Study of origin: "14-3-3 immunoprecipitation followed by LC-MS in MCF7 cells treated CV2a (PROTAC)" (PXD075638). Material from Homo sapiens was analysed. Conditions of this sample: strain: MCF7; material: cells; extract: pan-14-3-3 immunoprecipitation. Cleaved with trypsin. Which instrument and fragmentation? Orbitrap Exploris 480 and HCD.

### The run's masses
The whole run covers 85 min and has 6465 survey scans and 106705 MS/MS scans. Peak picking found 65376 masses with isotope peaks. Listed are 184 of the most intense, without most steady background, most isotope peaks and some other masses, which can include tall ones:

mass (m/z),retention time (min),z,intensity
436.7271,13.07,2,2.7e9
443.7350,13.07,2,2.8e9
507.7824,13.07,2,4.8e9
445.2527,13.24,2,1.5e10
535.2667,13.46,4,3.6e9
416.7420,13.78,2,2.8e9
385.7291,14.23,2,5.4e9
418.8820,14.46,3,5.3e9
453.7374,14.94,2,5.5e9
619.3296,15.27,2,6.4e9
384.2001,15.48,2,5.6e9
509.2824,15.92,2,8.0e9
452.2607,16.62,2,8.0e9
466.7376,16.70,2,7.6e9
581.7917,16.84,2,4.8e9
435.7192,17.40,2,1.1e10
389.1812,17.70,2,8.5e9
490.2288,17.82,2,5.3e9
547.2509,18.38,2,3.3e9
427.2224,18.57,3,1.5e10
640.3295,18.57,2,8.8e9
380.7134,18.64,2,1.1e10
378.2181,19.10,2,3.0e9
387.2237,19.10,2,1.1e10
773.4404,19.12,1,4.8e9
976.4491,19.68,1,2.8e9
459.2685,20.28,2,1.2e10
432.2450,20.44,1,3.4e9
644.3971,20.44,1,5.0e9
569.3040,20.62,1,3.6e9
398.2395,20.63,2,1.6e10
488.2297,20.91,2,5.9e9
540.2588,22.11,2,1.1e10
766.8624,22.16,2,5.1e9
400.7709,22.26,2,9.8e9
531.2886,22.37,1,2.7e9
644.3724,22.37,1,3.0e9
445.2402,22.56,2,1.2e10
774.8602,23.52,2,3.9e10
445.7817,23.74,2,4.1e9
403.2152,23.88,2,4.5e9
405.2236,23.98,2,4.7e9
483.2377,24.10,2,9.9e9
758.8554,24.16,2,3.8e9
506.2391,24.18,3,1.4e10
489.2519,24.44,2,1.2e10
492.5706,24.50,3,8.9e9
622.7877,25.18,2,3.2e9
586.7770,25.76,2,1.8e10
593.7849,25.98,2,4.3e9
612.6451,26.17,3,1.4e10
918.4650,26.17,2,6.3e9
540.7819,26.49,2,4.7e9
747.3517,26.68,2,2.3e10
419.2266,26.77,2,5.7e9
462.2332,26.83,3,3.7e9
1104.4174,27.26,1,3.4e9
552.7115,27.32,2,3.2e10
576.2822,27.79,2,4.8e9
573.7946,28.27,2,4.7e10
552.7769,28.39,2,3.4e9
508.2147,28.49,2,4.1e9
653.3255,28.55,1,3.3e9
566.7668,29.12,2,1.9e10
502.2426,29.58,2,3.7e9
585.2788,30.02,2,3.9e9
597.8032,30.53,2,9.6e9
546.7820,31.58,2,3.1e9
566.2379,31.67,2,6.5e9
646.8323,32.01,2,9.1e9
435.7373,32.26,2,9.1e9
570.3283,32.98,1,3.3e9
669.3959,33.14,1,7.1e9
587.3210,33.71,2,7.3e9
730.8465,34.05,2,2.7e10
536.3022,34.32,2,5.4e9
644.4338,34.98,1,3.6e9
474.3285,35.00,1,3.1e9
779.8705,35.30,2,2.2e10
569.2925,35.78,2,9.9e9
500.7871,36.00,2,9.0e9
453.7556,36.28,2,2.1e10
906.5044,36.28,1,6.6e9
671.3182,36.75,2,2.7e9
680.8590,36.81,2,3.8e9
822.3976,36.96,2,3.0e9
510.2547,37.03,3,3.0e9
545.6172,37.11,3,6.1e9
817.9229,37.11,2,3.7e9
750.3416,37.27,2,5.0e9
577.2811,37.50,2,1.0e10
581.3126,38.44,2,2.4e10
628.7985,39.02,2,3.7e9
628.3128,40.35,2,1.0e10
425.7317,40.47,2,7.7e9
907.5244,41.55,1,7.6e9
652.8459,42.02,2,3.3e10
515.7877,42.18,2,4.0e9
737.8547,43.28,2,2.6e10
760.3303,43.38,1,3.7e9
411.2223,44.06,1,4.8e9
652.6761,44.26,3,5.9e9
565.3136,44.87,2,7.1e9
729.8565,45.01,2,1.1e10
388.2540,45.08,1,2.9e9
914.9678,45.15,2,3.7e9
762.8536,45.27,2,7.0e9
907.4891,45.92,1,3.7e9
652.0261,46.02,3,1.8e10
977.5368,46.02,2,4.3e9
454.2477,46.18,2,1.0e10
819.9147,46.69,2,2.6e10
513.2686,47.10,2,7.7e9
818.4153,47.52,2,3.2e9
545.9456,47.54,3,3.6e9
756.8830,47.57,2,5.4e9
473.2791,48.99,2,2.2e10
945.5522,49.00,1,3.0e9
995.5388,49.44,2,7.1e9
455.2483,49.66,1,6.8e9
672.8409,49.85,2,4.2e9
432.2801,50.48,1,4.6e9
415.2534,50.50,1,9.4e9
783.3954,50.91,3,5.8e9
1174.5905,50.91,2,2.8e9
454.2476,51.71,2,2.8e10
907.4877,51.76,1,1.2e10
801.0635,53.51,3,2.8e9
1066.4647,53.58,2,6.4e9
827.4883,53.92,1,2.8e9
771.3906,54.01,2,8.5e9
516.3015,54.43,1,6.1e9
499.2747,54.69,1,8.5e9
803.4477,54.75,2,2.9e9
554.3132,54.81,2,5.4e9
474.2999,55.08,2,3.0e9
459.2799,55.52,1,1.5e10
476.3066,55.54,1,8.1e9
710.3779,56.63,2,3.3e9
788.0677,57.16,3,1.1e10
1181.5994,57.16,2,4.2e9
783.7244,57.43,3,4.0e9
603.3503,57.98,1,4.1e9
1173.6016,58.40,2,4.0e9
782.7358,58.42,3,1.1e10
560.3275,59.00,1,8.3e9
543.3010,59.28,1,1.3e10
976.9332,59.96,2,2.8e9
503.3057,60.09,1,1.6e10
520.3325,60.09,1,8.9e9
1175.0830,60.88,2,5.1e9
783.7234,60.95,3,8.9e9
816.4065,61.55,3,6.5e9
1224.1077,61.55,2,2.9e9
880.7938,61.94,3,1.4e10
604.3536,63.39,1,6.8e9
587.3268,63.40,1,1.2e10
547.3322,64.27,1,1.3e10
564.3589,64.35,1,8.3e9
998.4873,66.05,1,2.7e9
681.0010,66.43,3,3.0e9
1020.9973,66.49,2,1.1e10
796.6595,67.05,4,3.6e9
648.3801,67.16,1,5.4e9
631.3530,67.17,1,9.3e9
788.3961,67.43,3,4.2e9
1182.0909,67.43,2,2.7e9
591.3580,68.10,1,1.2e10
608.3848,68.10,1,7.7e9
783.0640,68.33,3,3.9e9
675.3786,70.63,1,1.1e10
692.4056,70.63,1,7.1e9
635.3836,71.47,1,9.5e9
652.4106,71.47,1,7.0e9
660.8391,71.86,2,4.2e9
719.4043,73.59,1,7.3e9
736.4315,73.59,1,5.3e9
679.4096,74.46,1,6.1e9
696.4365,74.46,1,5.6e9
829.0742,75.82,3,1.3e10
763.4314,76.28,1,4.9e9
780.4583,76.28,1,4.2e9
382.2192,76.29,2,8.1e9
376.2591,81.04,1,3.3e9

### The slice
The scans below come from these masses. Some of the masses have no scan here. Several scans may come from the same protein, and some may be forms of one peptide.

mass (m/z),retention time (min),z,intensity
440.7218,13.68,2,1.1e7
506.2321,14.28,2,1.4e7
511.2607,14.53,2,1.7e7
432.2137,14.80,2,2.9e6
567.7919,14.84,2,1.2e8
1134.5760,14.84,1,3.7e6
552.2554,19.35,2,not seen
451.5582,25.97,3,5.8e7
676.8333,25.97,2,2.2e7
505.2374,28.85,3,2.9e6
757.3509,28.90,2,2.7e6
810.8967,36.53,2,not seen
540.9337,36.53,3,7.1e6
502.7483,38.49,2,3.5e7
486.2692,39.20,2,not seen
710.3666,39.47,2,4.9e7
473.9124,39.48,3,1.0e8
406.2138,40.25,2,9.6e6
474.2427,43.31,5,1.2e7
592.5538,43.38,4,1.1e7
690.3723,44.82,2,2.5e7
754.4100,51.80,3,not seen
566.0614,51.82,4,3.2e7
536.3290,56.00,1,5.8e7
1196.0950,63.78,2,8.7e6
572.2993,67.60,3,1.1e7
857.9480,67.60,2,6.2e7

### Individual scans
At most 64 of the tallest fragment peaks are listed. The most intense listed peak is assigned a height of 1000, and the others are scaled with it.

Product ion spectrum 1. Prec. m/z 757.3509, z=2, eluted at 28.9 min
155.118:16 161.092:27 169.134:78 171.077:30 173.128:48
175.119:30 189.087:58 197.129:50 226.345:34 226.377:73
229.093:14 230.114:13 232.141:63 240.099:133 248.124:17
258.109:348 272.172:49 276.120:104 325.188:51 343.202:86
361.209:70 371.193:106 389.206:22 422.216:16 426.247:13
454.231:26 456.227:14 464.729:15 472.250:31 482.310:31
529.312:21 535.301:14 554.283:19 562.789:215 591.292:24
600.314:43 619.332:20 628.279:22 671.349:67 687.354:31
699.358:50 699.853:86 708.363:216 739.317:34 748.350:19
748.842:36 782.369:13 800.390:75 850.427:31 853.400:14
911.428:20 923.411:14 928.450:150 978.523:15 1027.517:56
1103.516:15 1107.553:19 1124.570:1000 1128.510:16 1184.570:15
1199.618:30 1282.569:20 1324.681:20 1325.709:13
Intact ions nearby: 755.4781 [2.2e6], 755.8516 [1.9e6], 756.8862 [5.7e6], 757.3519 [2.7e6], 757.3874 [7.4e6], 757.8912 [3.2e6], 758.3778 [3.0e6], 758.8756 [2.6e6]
Ion assignments:
175.12  y1 +R
232.14  y2 +G
591.29  y5 +IMD
923.41  b7
1282.57  b10 +IMD
1103.52  y10-H3PO4
708.36  parent-H3PO4^2
748.35  parent-H2O^2
748.84  parent-NH3^2
Peptide call: RRS[+79.9663]NTLDIMDGR [uncertain]; or RRSNT[+79.9663]LDIMDGR [outside chance]
The peaks do not settle the modification site.

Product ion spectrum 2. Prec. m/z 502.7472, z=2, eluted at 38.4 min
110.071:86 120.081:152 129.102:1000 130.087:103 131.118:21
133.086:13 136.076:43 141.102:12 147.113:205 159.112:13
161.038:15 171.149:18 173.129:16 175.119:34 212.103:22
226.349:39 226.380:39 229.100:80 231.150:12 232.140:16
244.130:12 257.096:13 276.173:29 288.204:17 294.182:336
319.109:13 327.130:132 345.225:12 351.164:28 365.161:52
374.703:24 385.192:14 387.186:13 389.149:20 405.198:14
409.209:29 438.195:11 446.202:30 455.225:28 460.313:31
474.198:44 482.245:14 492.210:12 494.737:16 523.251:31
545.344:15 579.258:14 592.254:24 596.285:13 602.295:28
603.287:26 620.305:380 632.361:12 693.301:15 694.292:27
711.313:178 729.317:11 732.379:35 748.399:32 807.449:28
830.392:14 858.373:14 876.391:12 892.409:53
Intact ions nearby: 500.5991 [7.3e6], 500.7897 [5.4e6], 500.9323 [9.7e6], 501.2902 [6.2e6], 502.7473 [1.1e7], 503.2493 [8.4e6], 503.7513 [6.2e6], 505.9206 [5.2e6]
Ion assignments:
147.11  y1 +K
294.18  y2 +F
409.21  y3 +D
523.25  y4 +N
620.31  y5 +P
748.40  y6 +K
374.70  y6^2
257.10  b2 +C[+39.9949]I
385.19  b3 +K
482.25  b4 +P
596.29  b5 +N
711.31  b6 +D
129.10  y1-H2O
130.09  y1-NH3
276.17  y2-H2O
602.30  y5-H2O
579.26  b5-NH3
693.30  b6-H2O
694.29  b6-NH3
229.10  a2
212.10  internal PN
327.13  internal PND
455.23  internal KPND
474.20  internal PNDF
120.08  immonium F
Peptide call: C[+39.9949]IKPNDFK [favoured]

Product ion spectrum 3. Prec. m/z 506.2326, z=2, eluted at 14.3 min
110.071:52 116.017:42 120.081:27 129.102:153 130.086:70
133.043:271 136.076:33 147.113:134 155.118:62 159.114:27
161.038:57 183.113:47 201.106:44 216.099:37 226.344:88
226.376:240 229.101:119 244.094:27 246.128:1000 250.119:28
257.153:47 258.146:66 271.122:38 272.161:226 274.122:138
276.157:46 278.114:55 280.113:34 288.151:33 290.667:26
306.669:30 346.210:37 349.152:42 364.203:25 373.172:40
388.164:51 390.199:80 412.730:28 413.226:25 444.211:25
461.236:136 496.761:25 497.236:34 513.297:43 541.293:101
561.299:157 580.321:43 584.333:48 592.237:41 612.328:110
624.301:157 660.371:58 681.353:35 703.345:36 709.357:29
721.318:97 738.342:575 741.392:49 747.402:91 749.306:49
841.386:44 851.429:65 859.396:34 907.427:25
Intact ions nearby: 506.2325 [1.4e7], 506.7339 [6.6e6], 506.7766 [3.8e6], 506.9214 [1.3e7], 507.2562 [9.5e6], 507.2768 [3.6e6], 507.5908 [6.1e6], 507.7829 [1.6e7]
Ion assignments:
147.11  y1 +K
276.16  y2 +E
390.20  y3 +N
461.24  y4 +A
624.30  y5 +Y
738.34  y6 +N
851.43  y7 +I
274.12  b2 +C[+57.0215]I
388.16  b3 +N
129.10  y1-H2O
130.09  y1-NH3
258.15  y2-H2O
373.17  y3-NH3
444.21  y4-NH3
721.32  y6-NH3
133.04  a1
246.13  a2
216.10  internal NE-CO
244.09  internal NE
250.12  internal NY-CO
278.11  internal NY
349.15  internal NYA
136.08  immonium Y
Peptide call: C[+57.0215]INYANEK [secure]

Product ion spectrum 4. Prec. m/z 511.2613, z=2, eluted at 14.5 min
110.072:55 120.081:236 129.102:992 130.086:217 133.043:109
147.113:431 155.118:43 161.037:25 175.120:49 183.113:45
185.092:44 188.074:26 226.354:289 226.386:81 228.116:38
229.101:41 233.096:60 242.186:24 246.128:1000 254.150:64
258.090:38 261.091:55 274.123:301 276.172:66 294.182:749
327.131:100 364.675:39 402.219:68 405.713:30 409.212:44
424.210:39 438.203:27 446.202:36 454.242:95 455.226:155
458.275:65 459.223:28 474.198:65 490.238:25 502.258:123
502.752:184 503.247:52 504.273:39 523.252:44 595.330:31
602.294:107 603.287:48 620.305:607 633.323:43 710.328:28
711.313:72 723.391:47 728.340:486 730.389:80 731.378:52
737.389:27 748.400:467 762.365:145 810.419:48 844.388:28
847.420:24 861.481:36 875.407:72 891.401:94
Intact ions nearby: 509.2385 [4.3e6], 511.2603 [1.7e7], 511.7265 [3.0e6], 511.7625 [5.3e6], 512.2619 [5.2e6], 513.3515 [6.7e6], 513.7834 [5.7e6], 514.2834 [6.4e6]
Ion assignments:
147.11  y1 +K
294.18  y2 +F
409.21  y3 +D
523.25  y4 +N
620.31  y5 +P
748.40  y6 +K
861.48  y7 +I
274.12  b2 +C[+57.0215]I
402.22  b3 +K
728.34  b6 +PND
364.68  b6^2
875.41  b7 +F
129.10  y1-H2O
130.09  y1-NH3
276.17  y2-H2O
602.29  y5-H2O
730.39  y6-H2O
731.38  y6-NH3
710.33  b6-H2O
711.31  b6-NH3
133.04  a1
246.13  a2
847.42  a7
502.26  parent-H2O^2
502.75  parent-NH3^2
242.19  internal IK
327.13  internal PND
455.23  internal KPND
474.20  internal PNDF
120.08  immonium F
Peptide call: C[+57.0215]IKPNDFK [secure]

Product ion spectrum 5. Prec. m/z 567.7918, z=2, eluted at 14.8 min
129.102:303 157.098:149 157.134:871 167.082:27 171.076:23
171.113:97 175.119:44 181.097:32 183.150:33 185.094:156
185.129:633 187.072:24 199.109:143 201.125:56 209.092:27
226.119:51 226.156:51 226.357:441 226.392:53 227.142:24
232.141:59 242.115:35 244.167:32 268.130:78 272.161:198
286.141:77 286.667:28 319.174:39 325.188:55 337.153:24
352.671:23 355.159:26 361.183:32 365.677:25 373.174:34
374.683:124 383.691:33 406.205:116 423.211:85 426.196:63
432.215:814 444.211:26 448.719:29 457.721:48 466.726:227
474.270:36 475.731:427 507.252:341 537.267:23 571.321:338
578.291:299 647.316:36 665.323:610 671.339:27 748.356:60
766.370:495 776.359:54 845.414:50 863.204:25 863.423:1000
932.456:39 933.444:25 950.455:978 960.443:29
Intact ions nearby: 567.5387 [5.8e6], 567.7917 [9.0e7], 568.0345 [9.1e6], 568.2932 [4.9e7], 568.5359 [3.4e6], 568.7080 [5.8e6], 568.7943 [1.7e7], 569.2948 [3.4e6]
Ion assignments:
175.12  y1 +R
232.14  y2 +G
319.17  y3 +S
406.21  y4 +S
507.25  y5 +T
578.29  y6 +A
665.32  y7 +S
766.37  y8 +T
383.69  y8^2
863.42  y9 +P
432.22  y9^2
950.46  y10 +S
475.73  y10^2
185.13  b2 +AI
272.16  b3 +S
647.32  y7-H2O
748.36  y8-H2O
374.68  y8-H2O^2
845.41  y9-H2O
423.21  y9-H2O^2
466.73  y10-H2O^2
157.13  a2
244.17  a3
157.10  internal SP-CO
167.08  internal SP-H2O
171.11  internal PT-CO
181.10  internal PT-H2O
185.09  internal SP
199.11  internal PT
201.13  internal IS
268.13  internal SPT-H2O
286.14  internal SPT
373.17  internal SPTS
Peptide call: AISPTSATSSGR [secure]

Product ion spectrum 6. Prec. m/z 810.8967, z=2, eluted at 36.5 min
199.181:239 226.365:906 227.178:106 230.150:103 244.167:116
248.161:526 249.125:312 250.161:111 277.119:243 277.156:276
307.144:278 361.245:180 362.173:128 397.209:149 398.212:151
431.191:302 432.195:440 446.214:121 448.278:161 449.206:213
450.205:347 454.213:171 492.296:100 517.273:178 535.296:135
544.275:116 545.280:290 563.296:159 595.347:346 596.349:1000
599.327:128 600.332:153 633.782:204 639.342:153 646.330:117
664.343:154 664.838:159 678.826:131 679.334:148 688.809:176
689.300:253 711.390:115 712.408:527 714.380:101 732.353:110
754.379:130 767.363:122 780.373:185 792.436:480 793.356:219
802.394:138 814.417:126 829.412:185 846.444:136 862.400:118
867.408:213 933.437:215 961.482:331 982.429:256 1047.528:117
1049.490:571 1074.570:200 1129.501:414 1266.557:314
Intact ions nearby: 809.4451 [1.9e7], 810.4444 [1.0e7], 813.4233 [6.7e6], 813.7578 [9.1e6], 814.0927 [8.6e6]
Ion assignments:
307.14  y2 +C[+57.0215]K
454.21  y3 +F
780.37  y6 +PTQ
867.41  y7 +S
982.43  y8 +D
1129.50  y9 +F
1266.56  y10 +H
633.78  y10^2
227.18  b2 +LI
492.30  b4 +QH
754.38  b6 +FD
688.81  y11-H2O^2
689.30  y11-NH3^2
199.18  a2
802.39  parent-NH3^2
Peptide call: LIQHFDSPTQFC[+57.0215]K [secure]

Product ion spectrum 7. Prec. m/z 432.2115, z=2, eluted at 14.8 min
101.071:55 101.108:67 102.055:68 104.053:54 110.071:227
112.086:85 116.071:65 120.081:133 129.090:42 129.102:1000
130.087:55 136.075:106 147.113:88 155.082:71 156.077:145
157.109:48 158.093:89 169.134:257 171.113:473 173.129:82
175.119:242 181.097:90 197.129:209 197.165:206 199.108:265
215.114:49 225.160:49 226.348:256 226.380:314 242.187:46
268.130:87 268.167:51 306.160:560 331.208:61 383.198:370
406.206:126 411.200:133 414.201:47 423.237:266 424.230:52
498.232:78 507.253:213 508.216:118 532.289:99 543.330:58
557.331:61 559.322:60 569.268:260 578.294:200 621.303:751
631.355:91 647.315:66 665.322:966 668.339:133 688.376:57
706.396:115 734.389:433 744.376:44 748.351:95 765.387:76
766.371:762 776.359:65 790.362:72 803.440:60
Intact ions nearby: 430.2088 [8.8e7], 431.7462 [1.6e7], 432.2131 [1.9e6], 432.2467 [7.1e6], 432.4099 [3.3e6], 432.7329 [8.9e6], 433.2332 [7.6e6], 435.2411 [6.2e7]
Against scan 5, this peptide measures about 271.16 Da lighter. Recurring here: scan 5's y1, y4, y5, y6, y7 and y8.
Ion assignments:
175.12  y1 +R
406.21  y4 +SSG
507.25  y5 +T
578.29  y6 +A
665.32  y7 +S
766.37  y8 +T
199.11  b2 +PT
157.11  y1-H2O
158.09  y1-NH3
215.11  y2-NH3
647.32  y7-H2O
181.10  b2-H2O
268.13  b3-H2O
171.11  a2
112.09  immonium R-NH3
Peptide call: PTSATSSGR [probable]

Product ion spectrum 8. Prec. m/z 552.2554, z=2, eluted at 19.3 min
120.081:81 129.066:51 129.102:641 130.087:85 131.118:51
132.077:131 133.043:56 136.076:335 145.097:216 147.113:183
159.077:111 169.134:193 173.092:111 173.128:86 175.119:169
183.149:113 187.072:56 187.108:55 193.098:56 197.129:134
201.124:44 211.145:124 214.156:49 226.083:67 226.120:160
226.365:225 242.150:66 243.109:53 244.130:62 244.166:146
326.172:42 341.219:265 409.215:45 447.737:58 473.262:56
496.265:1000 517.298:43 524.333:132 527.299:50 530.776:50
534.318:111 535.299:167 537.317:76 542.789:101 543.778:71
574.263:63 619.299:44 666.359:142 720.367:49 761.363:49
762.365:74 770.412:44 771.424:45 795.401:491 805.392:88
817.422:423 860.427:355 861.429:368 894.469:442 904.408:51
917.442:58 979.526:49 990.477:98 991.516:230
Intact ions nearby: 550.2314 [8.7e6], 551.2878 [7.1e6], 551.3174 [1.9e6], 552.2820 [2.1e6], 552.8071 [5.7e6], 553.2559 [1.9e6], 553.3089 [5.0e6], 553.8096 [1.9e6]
Ion assignments:
147.11  y1 +K
244.17  y2 +P
341.22  y3 +P
917.44  y8
187.07  b2 +DA
129.10  y1-H2O
130.09  y1-NH3
159.08  a2
133.04  immonium C(cam)
Peptide call: DADSC[+57.0215]TIPPK [favoured]
Further peaks fit a co-eluting peptide: LPVEEAYKR/2 at m/z 552.81, with y1 175.12, b2 211.15, y4 537.32, y5 666.36, y6 795.40, y7 894.47

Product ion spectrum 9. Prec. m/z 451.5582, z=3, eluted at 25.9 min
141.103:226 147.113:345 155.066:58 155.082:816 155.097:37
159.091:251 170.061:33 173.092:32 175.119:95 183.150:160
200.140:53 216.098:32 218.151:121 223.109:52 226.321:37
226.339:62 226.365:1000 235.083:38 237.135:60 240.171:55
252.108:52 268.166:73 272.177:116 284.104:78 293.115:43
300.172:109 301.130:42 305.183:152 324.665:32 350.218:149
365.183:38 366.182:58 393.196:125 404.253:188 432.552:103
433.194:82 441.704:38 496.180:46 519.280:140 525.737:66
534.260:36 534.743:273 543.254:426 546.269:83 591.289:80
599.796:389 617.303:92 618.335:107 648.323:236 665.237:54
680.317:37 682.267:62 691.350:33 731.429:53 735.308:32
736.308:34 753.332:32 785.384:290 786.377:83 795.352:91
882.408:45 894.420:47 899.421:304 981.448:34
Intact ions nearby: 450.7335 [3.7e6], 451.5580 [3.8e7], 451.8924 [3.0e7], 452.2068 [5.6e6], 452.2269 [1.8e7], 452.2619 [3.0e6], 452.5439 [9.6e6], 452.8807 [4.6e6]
Ion assignments:
147.11  y1 +K
218.15  y2 +A
305.18  y3 +S
404.25  y4 +V
519.28  y5 +D
648.32  y6 +E
324.67  y6^2
785.38  y7 +H
393.20  y7^2
899.42  y8 +N
543.25  y9^2 +W
599.80  y10^2 +L
432.55  y11^3 +P
155.08  b2 +GP
268.17  b3 +L
200.14  y2-H2O
882.41  y8-NH3
441.70  y8-NH3^2
534.74  y9-NH3^2
591.29  y10-NH3^2
240.17  a3
252.11  internal NH
272.18  internal LW-CO
300.17  internal LW
301.13  internal WN
496.18  internal NHED
159.09  immonium W
Peptide call: GPLWNHEDVSAK [secure]

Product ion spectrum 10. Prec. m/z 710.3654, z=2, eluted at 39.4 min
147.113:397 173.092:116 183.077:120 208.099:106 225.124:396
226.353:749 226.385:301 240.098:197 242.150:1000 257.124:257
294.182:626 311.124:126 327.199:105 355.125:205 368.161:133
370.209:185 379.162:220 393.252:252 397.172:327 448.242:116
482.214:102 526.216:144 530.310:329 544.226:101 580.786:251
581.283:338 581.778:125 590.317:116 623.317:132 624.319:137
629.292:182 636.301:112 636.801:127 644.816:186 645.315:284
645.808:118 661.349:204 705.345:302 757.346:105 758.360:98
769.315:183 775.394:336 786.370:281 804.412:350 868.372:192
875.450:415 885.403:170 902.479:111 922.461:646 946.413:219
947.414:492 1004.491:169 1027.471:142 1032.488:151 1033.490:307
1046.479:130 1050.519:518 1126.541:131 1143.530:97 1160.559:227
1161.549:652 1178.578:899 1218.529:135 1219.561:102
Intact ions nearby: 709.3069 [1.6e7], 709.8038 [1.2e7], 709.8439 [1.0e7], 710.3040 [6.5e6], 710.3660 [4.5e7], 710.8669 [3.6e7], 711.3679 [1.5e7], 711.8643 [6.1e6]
Ion assignments:
147.11  y1 +K
294.18  y2 +F
393.25  y3 +V
530.31  y4 +H
661.35  y5 +M
775.39  y6 +N
922.46  y7 +F
1050.52  y8 +Q
1178.58  y9 +Q
242.15  b2 +LQ
370.21  b3 +Q
1027.47  b8
1126.54  b9 +V
758.36  y6-NH3
1033.49  y8-NH3
1161.55  y9-NH3
581.28  y9-NH3^2
225.12  b2-NH3
257.12  internal QQ
Peptide call: LQQQFNMHVFK [secure]

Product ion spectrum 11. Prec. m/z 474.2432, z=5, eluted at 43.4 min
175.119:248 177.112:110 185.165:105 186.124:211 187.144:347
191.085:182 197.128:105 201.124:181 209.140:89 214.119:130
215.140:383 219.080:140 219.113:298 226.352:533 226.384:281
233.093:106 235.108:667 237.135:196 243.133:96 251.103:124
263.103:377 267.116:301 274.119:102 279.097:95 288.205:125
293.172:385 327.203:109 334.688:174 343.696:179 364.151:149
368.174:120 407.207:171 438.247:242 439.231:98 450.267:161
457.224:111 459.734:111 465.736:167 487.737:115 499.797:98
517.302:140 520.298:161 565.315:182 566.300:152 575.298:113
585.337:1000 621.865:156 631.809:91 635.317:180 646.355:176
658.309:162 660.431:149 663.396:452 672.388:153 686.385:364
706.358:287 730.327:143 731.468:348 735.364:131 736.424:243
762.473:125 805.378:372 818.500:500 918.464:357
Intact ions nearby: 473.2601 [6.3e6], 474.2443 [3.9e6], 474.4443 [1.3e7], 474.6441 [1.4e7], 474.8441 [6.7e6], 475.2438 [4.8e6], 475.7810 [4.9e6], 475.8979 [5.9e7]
Ion assignments:
438.25  y4
663.40  y6 +PK
762.47  y7 +V
450.27  y8^2 +H
499.80  y9^2 +V
565.32  y10^2 +M
621.87  y11^2 +L
672.39  y12^2 +T
735.36  y19^3
279.10  b2 +YD
646.36  y6-NH3
251.10  a2
Peptide call: YDDLKEEMTLMVHVPKPGHK [probable]

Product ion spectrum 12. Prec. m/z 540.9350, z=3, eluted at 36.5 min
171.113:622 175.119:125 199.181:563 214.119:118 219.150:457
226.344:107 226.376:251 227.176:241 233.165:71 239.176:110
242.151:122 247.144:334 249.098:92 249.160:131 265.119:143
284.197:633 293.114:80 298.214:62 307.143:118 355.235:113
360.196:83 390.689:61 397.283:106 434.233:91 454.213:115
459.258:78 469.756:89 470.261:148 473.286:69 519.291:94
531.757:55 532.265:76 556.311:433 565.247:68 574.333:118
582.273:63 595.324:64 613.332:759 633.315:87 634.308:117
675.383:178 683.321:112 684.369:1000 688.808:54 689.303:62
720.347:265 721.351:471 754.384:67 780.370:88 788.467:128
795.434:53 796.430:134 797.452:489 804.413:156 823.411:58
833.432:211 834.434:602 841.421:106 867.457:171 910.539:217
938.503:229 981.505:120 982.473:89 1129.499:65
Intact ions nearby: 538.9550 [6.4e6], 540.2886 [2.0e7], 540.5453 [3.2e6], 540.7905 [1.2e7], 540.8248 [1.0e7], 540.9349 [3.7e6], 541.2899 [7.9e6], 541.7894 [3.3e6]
The same neutral mass as scan 6, at another charge and at about the same time. Recurring here: scan 6's b2, b6, y2, y3, y6 and y9.
Ion assignments:
307.14  y2 +C[+57.0215]K
454.21  y3 +F
582.27  y4 +Q
683.32  y5 +T
780.37  y6 +P
390.69  y6^2
1129.50  y9 +FDS
565.25  y9^2
227.18  b2 +LI
355.24  b3 +Q
754.38  b6 +HFD
841.42  b7 +S
688.81  y11-H2O^2
689.30  y11-NH3^2
823.41  b7-H2O
199.18  a2
Peptide call: LIQHFDSPTQFC[+57.0215]K [probable]

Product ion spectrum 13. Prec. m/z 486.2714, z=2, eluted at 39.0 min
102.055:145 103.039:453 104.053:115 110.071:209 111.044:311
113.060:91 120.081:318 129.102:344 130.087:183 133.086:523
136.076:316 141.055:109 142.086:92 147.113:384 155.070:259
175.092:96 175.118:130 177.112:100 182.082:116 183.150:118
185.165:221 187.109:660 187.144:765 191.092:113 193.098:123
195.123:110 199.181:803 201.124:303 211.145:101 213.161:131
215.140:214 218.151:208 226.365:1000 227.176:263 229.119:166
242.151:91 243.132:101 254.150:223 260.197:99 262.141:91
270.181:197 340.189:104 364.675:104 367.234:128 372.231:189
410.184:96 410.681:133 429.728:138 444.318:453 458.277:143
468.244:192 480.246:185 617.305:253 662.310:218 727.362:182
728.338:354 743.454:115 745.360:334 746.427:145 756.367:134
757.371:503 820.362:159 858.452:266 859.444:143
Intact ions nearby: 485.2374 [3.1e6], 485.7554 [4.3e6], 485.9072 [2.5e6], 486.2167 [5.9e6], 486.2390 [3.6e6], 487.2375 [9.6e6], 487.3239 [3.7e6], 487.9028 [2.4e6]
Ion assignments:
147.11  y1 +K
262.14  y2 +D
480.25  y4 +FA
617.31  y5 +H
745.36  y6 +Q
858.45  y7 +I
429.73  y7^2
227.18  b2 +II
129.10  y1-H2O
130.09  y1-NH3
728.34  y6-NH3
364.68  y6-NH3^2
199.18  a2
110.07  immonium H
120.08  immonium F
Peptide call: IIQHFADK [secure]

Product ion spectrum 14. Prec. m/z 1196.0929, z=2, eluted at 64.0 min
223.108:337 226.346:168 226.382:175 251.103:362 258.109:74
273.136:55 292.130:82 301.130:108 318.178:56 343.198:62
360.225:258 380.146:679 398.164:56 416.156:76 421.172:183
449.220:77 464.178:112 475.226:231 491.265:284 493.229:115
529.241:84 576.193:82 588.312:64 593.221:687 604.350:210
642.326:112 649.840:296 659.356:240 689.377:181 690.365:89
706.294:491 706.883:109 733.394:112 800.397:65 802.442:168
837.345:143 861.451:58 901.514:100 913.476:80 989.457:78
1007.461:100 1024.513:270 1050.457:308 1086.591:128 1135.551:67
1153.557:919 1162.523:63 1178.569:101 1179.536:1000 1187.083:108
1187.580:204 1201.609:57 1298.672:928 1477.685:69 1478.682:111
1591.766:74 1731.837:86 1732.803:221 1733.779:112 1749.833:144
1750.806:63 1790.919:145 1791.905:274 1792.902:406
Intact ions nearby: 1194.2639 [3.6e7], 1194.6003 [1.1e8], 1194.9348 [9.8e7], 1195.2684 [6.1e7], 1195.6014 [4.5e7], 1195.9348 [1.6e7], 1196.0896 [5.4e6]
Ion assignments:
318.18  y3 +GNK
449.22  y4 +M
659.36  y6 +PI
1478.68  y13
1591.77  y14 +L
1749.83  y16 +SA
301.13  b2 +HY
416.16  b3 +D
529.24  b4 +L
642.33  b5 +L
800.40  b7 +SA
913.48  b8 +L
1732.80  b15
273.14  a2
1187.08  parent-H2O^2
1187.58  parent-H2O^2 13C
Peptide call: HYDLLSALSQ[+0.9840]TSYHDPIMGNK [uncertain]; or HYDLLSALSQTSYHDPIMGNK via the M+1 peak [outside chance]
Either deamidation, or the instrument picked a heavier isotope.

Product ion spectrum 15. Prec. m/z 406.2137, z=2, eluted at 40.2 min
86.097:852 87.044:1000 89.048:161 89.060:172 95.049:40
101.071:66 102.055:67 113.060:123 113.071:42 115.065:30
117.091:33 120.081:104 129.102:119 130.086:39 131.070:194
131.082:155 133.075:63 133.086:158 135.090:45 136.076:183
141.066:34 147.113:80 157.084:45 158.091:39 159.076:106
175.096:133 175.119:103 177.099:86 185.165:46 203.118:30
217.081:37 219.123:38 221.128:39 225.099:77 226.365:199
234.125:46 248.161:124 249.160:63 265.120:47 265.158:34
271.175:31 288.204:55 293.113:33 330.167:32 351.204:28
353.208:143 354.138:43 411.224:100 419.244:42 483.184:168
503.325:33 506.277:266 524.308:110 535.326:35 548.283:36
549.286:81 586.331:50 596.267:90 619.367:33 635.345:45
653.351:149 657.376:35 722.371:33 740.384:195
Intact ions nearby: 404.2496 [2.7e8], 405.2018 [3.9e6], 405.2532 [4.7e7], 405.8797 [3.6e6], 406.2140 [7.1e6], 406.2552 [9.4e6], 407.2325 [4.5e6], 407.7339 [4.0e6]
Ion assignments:
147.11  y1 +K
248.16  y2 +T
411.22  y3 +Y
524.31  y4 +L
653.35  y5 +E
740.38  y6 +S
159.08  b2 +AS
129.10  y1-H2O
130.09  y1-NH3
635.35  y5-H2O
722.37  y6-H2O
141.07  b2-H2O
131.08  a2
330.17  internal SEL
86.10  immonium L/I
102.06  immonium E
136.08  immonium Y
Peptide call: ASELYTK [secure]

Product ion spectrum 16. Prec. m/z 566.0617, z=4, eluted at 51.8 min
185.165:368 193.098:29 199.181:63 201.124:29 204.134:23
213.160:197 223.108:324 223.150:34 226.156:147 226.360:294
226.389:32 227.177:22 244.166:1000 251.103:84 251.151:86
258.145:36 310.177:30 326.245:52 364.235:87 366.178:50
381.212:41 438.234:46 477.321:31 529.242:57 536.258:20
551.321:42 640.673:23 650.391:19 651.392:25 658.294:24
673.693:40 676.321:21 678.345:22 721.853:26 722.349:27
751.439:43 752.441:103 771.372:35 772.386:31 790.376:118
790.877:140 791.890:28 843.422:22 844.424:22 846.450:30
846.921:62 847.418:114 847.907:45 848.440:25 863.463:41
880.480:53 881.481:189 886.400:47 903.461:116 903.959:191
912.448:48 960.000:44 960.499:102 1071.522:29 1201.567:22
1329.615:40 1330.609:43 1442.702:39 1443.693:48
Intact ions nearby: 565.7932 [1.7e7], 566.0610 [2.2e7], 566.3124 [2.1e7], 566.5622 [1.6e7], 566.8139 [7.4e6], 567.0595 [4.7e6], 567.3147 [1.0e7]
Ion assignments:
244.17  y2 +PK
772.39  y6
1443.69  y12
722.35  y12^2
843.42  y14^2 +LE
213.16  b2 +VL
326.25  b3 +L
226.16  y2-H2O
185.17  a2
364.24  internal LLH
366.18  internal HLD
477.32  internal LLLH
529.24  internal YHLD
Peptide call: VLLLHLEEGKDLEYHLDPK [probable]
Further peaks fit a co-eluting peptide: SYETVLSFGK/2 at m/z 565.79, with y2 204.13, b2 251.10, y4 438.23, y5 551.32, y6 650.39, y7 751.44, y8 880.48

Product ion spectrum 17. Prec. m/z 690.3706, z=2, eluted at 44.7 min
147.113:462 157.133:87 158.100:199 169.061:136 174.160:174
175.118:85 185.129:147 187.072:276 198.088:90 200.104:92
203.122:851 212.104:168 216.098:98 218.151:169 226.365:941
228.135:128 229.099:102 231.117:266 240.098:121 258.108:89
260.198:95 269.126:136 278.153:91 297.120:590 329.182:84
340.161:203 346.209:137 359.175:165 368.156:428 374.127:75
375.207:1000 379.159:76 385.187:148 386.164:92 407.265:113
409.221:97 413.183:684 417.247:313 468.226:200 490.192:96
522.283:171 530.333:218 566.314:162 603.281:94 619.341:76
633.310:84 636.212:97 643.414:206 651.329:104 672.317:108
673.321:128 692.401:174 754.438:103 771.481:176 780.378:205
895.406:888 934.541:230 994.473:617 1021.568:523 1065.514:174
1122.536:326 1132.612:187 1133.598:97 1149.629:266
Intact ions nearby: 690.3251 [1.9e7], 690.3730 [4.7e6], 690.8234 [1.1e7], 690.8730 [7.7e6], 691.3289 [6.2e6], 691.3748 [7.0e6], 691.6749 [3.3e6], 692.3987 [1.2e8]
Ion assignments:
147.11  y1 +K
218.15  y2 +A
346.21  y3 +Q
417.25  y4 +A
530.33  y5 +L
643.41  y6 +L
771.48  y7 +Q
934.54  y8 +Y
1021.57  y9 +S
1149.63  y10 +Q
231.12  b2 +MV
359.18  b3 +Q
329.18  y3-NH3
754.44  y7-NH3
1132.61  y10-NH3
566.31  y10-H2O^2
203.12  a2
379.16  internal QSY
Peptide call: MVQSYQLLAQAK [secure]

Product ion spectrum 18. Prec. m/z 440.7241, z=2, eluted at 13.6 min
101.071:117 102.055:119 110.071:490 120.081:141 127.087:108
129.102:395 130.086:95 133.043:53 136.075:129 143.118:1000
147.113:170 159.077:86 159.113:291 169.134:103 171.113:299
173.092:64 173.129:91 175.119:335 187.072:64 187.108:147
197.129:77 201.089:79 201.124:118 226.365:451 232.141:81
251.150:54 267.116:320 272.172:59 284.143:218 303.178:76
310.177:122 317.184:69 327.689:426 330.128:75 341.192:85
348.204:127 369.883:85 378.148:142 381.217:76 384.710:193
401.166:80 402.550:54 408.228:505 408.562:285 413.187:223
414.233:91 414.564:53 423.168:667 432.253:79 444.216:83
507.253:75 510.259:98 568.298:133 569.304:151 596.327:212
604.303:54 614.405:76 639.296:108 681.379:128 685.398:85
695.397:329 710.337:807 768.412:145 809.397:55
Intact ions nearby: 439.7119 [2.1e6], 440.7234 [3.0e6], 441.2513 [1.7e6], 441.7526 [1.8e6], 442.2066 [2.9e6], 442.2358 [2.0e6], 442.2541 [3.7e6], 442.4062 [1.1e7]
Ion assignments:
147.11  y1 +K
310.18  y2 +Y
381.22  y3 +A
510.26  y4 +E
639.30  y5 +E
710.34  y6 +A
809.40  y7 +V
171.11  b2 +AV
129.10  y1-H2O
130.09  y1-NH3
143.12  a2
330.13  internal AEE
401.17  internal AEEA
102.06  immonium E
136.08  immonium Y
Peptide call: AVAEEAYK [secure]

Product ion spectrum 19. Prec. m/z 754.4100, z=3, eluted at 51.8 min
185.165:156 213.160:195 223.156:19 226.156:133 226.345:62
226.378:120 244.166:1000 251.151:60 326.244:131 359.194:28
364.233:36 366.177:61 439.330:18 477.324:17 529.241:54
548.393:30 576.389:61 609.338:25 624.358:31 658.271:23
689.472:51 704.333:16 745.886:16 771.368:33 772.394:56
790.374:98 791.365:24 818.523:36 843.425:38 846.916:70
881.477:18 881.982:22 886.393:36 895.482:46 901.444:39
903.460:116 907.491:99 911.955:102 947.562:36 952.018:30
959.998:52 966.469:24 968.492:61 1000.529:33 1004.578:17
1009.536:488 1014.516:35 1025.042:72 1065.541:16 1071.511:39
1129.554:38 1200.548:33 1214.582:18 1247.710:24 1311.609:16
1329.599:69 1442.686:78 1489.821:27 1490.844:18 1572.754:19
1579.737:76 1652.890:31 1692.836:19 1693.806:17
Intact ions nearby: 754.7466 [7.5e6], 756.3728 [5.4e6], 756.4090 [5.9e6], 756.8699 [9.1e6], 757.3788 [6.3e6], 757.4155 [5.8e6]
The same neutral mass as scan 16, at another charge and at about the same time. Shared peaks include that scan's b2, b3, y2, y6 and y14^2.
Ion assignments:
244.17  y2 +PK
359.19  y3 +D
609.34  y5 +HL
772.39  y6 +Y
901.44  y7 +E
1014.52  y8 +L
1129.55  y9 +D
1572.75  y13
843.43  y14^2 +L
911.96  y15^2 +H
968.49  y16^2 +L
1025.04  y17^2 +L
213.16  b2 +VL
326.24  b3 +L
439.33  b4 +L
576.39  b5 +H
689.47  b6 +L
818.52  b7 +E
947.56  b8 +E
1004.58  b9 +G
1247.71  b11 +KD
624.36  b11^2
1489.82  b13 +LE
1652.89  b14 +Y
895.48  b15^2 +H
952.02  b16^2 +L
1009.54  b17^2 +D
226.16  y2-H2O
1000.53  b17-H2O^2
185.17  a2
548.39  a5
223.16  internal LH-CO
251.15  internal LH
364.23  internal LLH
366.18  internal HLD
529.24  internal YHLD
Peptide call: VLLLHLEEGKDLEYHLDPK [secure]

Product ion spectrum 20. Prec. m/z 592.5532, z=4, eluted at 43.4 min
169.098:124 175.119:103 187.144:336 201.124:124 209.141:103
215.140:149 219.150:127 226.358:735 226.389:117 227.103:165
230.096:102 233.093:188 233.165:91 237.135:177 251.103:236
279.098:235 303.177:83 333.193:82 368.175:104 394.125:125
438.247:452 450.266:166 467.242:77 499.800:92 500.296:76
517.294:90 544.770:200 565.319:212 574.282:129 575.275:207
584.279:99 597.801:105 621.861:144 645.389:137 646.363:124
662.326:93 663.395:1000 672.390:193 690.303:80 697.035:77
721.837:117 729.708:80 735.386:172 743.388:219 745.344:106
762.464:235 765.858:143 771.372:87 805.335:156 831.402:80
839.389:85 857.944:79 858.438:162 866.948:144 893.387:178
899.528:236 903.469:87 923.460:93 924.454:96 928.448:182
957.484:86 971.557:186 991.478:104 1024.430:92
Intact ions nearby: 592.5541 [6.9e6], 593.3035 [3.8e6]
Same neutral mass as scan 11, in a different charge state and at about the same time. Shared peaks include that scan's y4, y6, y7, y8^2, y9^2, y10^2, y11^2 and y12^2.
Ion assignments:
438.25  y4
663.40  y6 +PK
762.46  y7 +V
899.53  y8 +H
450.27  y8^2
499.80  y9^2 +V
565.32  y10^2 +M
621.86  y11^2 +L
672.39  y12^2 +T
866.95  y15^2 +EEM
697.04  y18^3 +DLK
735.39  y19^3 +D
279.10  b2 +YD
394.13  b3 +D
893.39  b7
1024.43  b8 +M
646.36  y6-NH3
857.94  y15-H2O^2
858.44  y15-NH3^2
251.10  a2
187.14  internal TL-CO
209.14  internal VH-CO
215.14  internal TL
237.14  internal VH
368.18  internal MVH
467.24  internal MVHV
Peptide call: YDDLKEEMTLMVHVPKPGHK [secure]

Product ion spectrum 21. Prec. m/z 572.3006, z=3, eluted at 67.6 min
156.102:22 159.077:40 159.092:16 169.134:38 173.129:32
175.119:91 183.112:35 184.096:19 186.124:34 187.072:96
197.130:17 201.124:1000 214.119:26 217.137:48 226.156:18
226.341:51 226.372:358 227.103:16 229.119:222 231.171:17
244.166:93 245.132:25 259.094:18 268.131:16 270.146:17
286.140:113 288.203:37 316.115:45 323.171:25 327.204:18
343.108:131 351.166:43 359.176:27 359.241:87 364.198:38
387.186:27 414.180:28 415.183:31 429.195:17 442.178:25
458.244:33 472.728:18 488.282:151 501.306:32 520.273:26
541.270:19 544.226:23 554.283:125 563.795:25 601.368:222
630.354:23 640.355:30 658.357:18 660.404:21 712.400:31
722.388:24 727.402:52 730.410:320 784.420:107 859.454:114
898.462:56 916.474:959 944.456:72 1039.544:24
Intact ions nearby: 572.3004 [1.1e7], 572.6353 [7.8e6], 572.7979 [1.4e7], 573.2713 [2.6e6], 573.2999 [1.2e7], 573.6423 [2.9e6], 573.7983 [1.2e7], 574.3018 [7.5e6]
Ion assignments:
244.17  y2 +PK
501.31  y5 +SGL
630.35  y6 +E
727.40  y7 +P
364.20  y7^2
784.42  y8 +G
944.46  y9 +C[+57.0215]
472.73  y9^2
245.13  b2 +LM
359.18  b3 +N
458.24  b4 +V
658.36  b6 +LS
226.16  y2-H2O
1039.54  y10-H2O
520.27  y10-H2O^2
640.36  b6-H2O
217.14  a2
Peptide call: LMNVLSLC[+57.0215]GPESGLPK [probable]

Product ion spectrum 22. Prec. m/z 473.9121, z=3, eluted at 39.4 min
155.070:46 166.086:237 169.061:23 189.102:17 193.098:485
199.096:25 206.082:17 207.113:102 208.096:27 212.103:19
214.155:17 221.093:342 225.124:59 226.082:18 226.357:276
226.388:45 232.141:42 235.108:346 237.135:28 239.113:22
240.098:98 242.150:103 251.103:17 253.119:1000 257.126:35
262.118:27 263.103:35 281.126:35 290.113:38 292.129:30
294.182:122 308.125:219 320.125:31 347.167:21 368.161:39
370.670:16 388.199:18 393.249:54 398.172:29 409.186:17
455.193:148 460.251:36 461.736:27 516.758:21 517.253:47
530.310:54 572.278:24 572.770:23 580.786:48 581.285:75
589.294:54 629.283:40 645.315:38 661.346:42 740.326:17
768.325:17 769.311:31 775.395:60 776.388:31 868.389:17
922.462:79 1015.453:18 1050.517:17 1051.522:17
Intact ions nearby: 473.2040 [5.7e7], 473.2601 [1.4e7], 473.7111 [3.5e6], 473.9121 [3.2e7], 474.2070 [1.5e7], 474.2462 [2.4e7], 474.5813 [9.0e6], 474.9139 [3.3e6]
Same neutral mass as scan 10, in a different charge state and at about the same time. The peaks in common include scan 10's b2, y2, y3, y4, y5, y6, y7 and y8.
Ion assignments:
294.18  y2 +FK
393.25  y3 +V
530.31  y4 +H
661.35  y5 +M
775.40  y6 +N
388.20  y6^2
922.46  y7 +F
461.74  y7^2
1050.52  y8 +Q
242.15  b2 +LQ
517.25  y8-NH3^2
581.29  y9-NH3^2
645.32  y10-NH3^2
225.12  b2-NH3
214.16  a2
1051.52  y8 13C
Peptide call: LQQQFNMHVFK [secure]

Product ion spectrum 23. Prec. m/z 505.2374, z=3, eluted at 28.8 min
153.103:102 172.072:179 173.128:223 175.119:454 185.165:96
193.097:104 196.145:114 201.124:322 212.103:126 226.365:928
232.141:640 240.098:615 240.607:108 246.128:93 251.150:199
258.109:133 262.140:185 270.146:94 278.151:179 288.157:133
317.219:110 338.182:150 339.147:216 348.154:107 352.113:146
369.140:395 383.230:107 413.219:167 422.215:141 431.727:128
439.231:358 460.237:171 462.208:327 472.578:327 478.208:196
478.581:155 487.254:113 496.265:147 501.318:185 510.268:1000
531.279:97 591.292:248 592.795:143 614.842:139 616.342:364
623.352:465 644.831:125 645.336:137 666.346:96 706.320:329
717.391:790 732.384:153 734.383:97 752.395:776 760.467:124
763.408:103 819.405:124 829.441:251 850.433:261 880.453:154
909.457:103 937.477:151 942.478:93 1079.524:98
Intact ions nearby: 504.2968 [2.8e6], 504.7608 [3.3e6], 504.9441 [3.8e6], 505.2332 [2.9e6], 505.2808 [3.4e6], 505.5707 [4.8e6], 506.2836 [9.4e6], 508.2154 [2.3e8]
Ion assignments:
175.12  y1 +R
232.14  y2 +G
478.21  y4 +MD
591.29  y5 +I
706.32  y6 +D
819.41  y7 +L
240.61  b3^2 +RRS[+79.9663]
348.15  b5^2 +NT
462.21  b7^2 +LD
339.15  b5-H2O^2
413.22  b7-H3PO4^2
592.80  b10-H3PO4^2
472.58  parent-H3PO4^3
Peptide call: RRS[+79.9663]NTLDIMDGR [probable]; or RRSNT[+79.9663]LDIMDGR [outside chance]
The peaks do not settle the modification site.

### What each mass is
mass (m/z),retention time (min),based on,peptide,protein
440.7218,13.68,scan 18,AVAEEAYK,MYO5A (or a close relative)
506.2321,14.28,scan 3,C[+57.0215]INYANEK,MYO5A (or a close relative)
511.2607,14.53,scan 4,C[+57.0215]IKPNDFK,MYO5A
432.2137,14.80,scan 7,PTSATSSGR,MYO5A
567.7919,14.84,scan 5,AISPTSATSSGR,MYO5A
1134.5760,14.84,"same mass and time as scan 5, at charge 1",AISPTSATSSGR,MYO5A
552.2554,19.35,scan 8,DADSC[+57.0215]TIPPK (uncertain),"MYO5A, if the peptide is right"
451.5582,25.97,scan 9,GPLWNHEDVSAK,FRYL
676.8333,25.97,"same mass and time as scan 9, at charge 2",GPLWNHEDVSAK,FRYL
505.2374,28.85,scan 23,RRS[+79.9663]NTLDIMDGR (site uncertain),FRYL
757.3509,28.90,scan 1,RRS[+79.9663]NTLDIMDGR (only a guess),"FRYL, if the peptide is right"
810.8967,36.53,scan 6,LIQHFDSPTQFC[+57.0215]K,FRYL
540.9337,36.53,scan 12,LIQHFDSPTQFC[+57.0215]K,FRYL
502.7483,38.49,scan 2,C[+39.9949]IKPNDFK (uncertain),"MYO5A, if the peptide is right"
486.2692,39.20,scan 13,IIQHFADK,MYO5A
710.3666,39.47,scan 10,LQQQFNMHVFK,MYO5A (or a close relative)
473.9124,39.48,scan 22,LQQQFNMHVFK,MYO5A (or a close relative)
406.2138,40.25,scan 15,ASELYTK,MYO5A
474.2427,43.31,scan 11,YDDLKEEMTLMVHVPKPGHK,MYO5A
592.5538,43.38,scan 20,YDDLKEEMTLMVHVPKPGHK,MYO5A
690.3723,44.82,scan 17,MVQSYQLLAQAK,FRYL
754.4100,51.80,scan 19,VLLLHLEEGKDLEYHLDPK,MYO5A
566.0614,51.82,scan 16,VLLLHLEEGKDLEYHLDPK,MYO5A
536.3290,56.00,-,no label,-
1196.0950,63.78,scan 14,HYDLLSALSQ[+0.9840]TSYHDPIMGNK (uncertain),"FRYL, if the peptide is right"
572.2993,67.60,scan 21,LMNVLSLC[+57.0215]GPESGLPK,FRYL
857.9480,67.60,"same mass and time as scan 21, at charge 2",LMNVLSLC[+57.0215]GPESGLPK,FRYL

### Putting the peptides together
- Scans 3, 4, 5, 7, 10, 11, 13, 15, 16, 18, 19, 20 and 22: 10 peptides of Unconventional myosin-Va (MYO5A, Q9Y4I1). These scans cover residues 3-9, 37-55, 141-148, 453-471, 549-556, 598-609, 660-667 and 1092-1111 of its 1855 residues. 3 of the peptides could also come from a close relative. Scans 2 and 8 may belong here too.
- Scans 6, 9, 12, 17, 21 and 23: 5 peptides of Protein furry homolog-like (FRYL, O94915). These scans cover residues 1763-1774, 1955-1966, 2111-2123, 2362-2377 and 2992-3003 of its 3013 residues. Scans 1 and 14 may belong here too.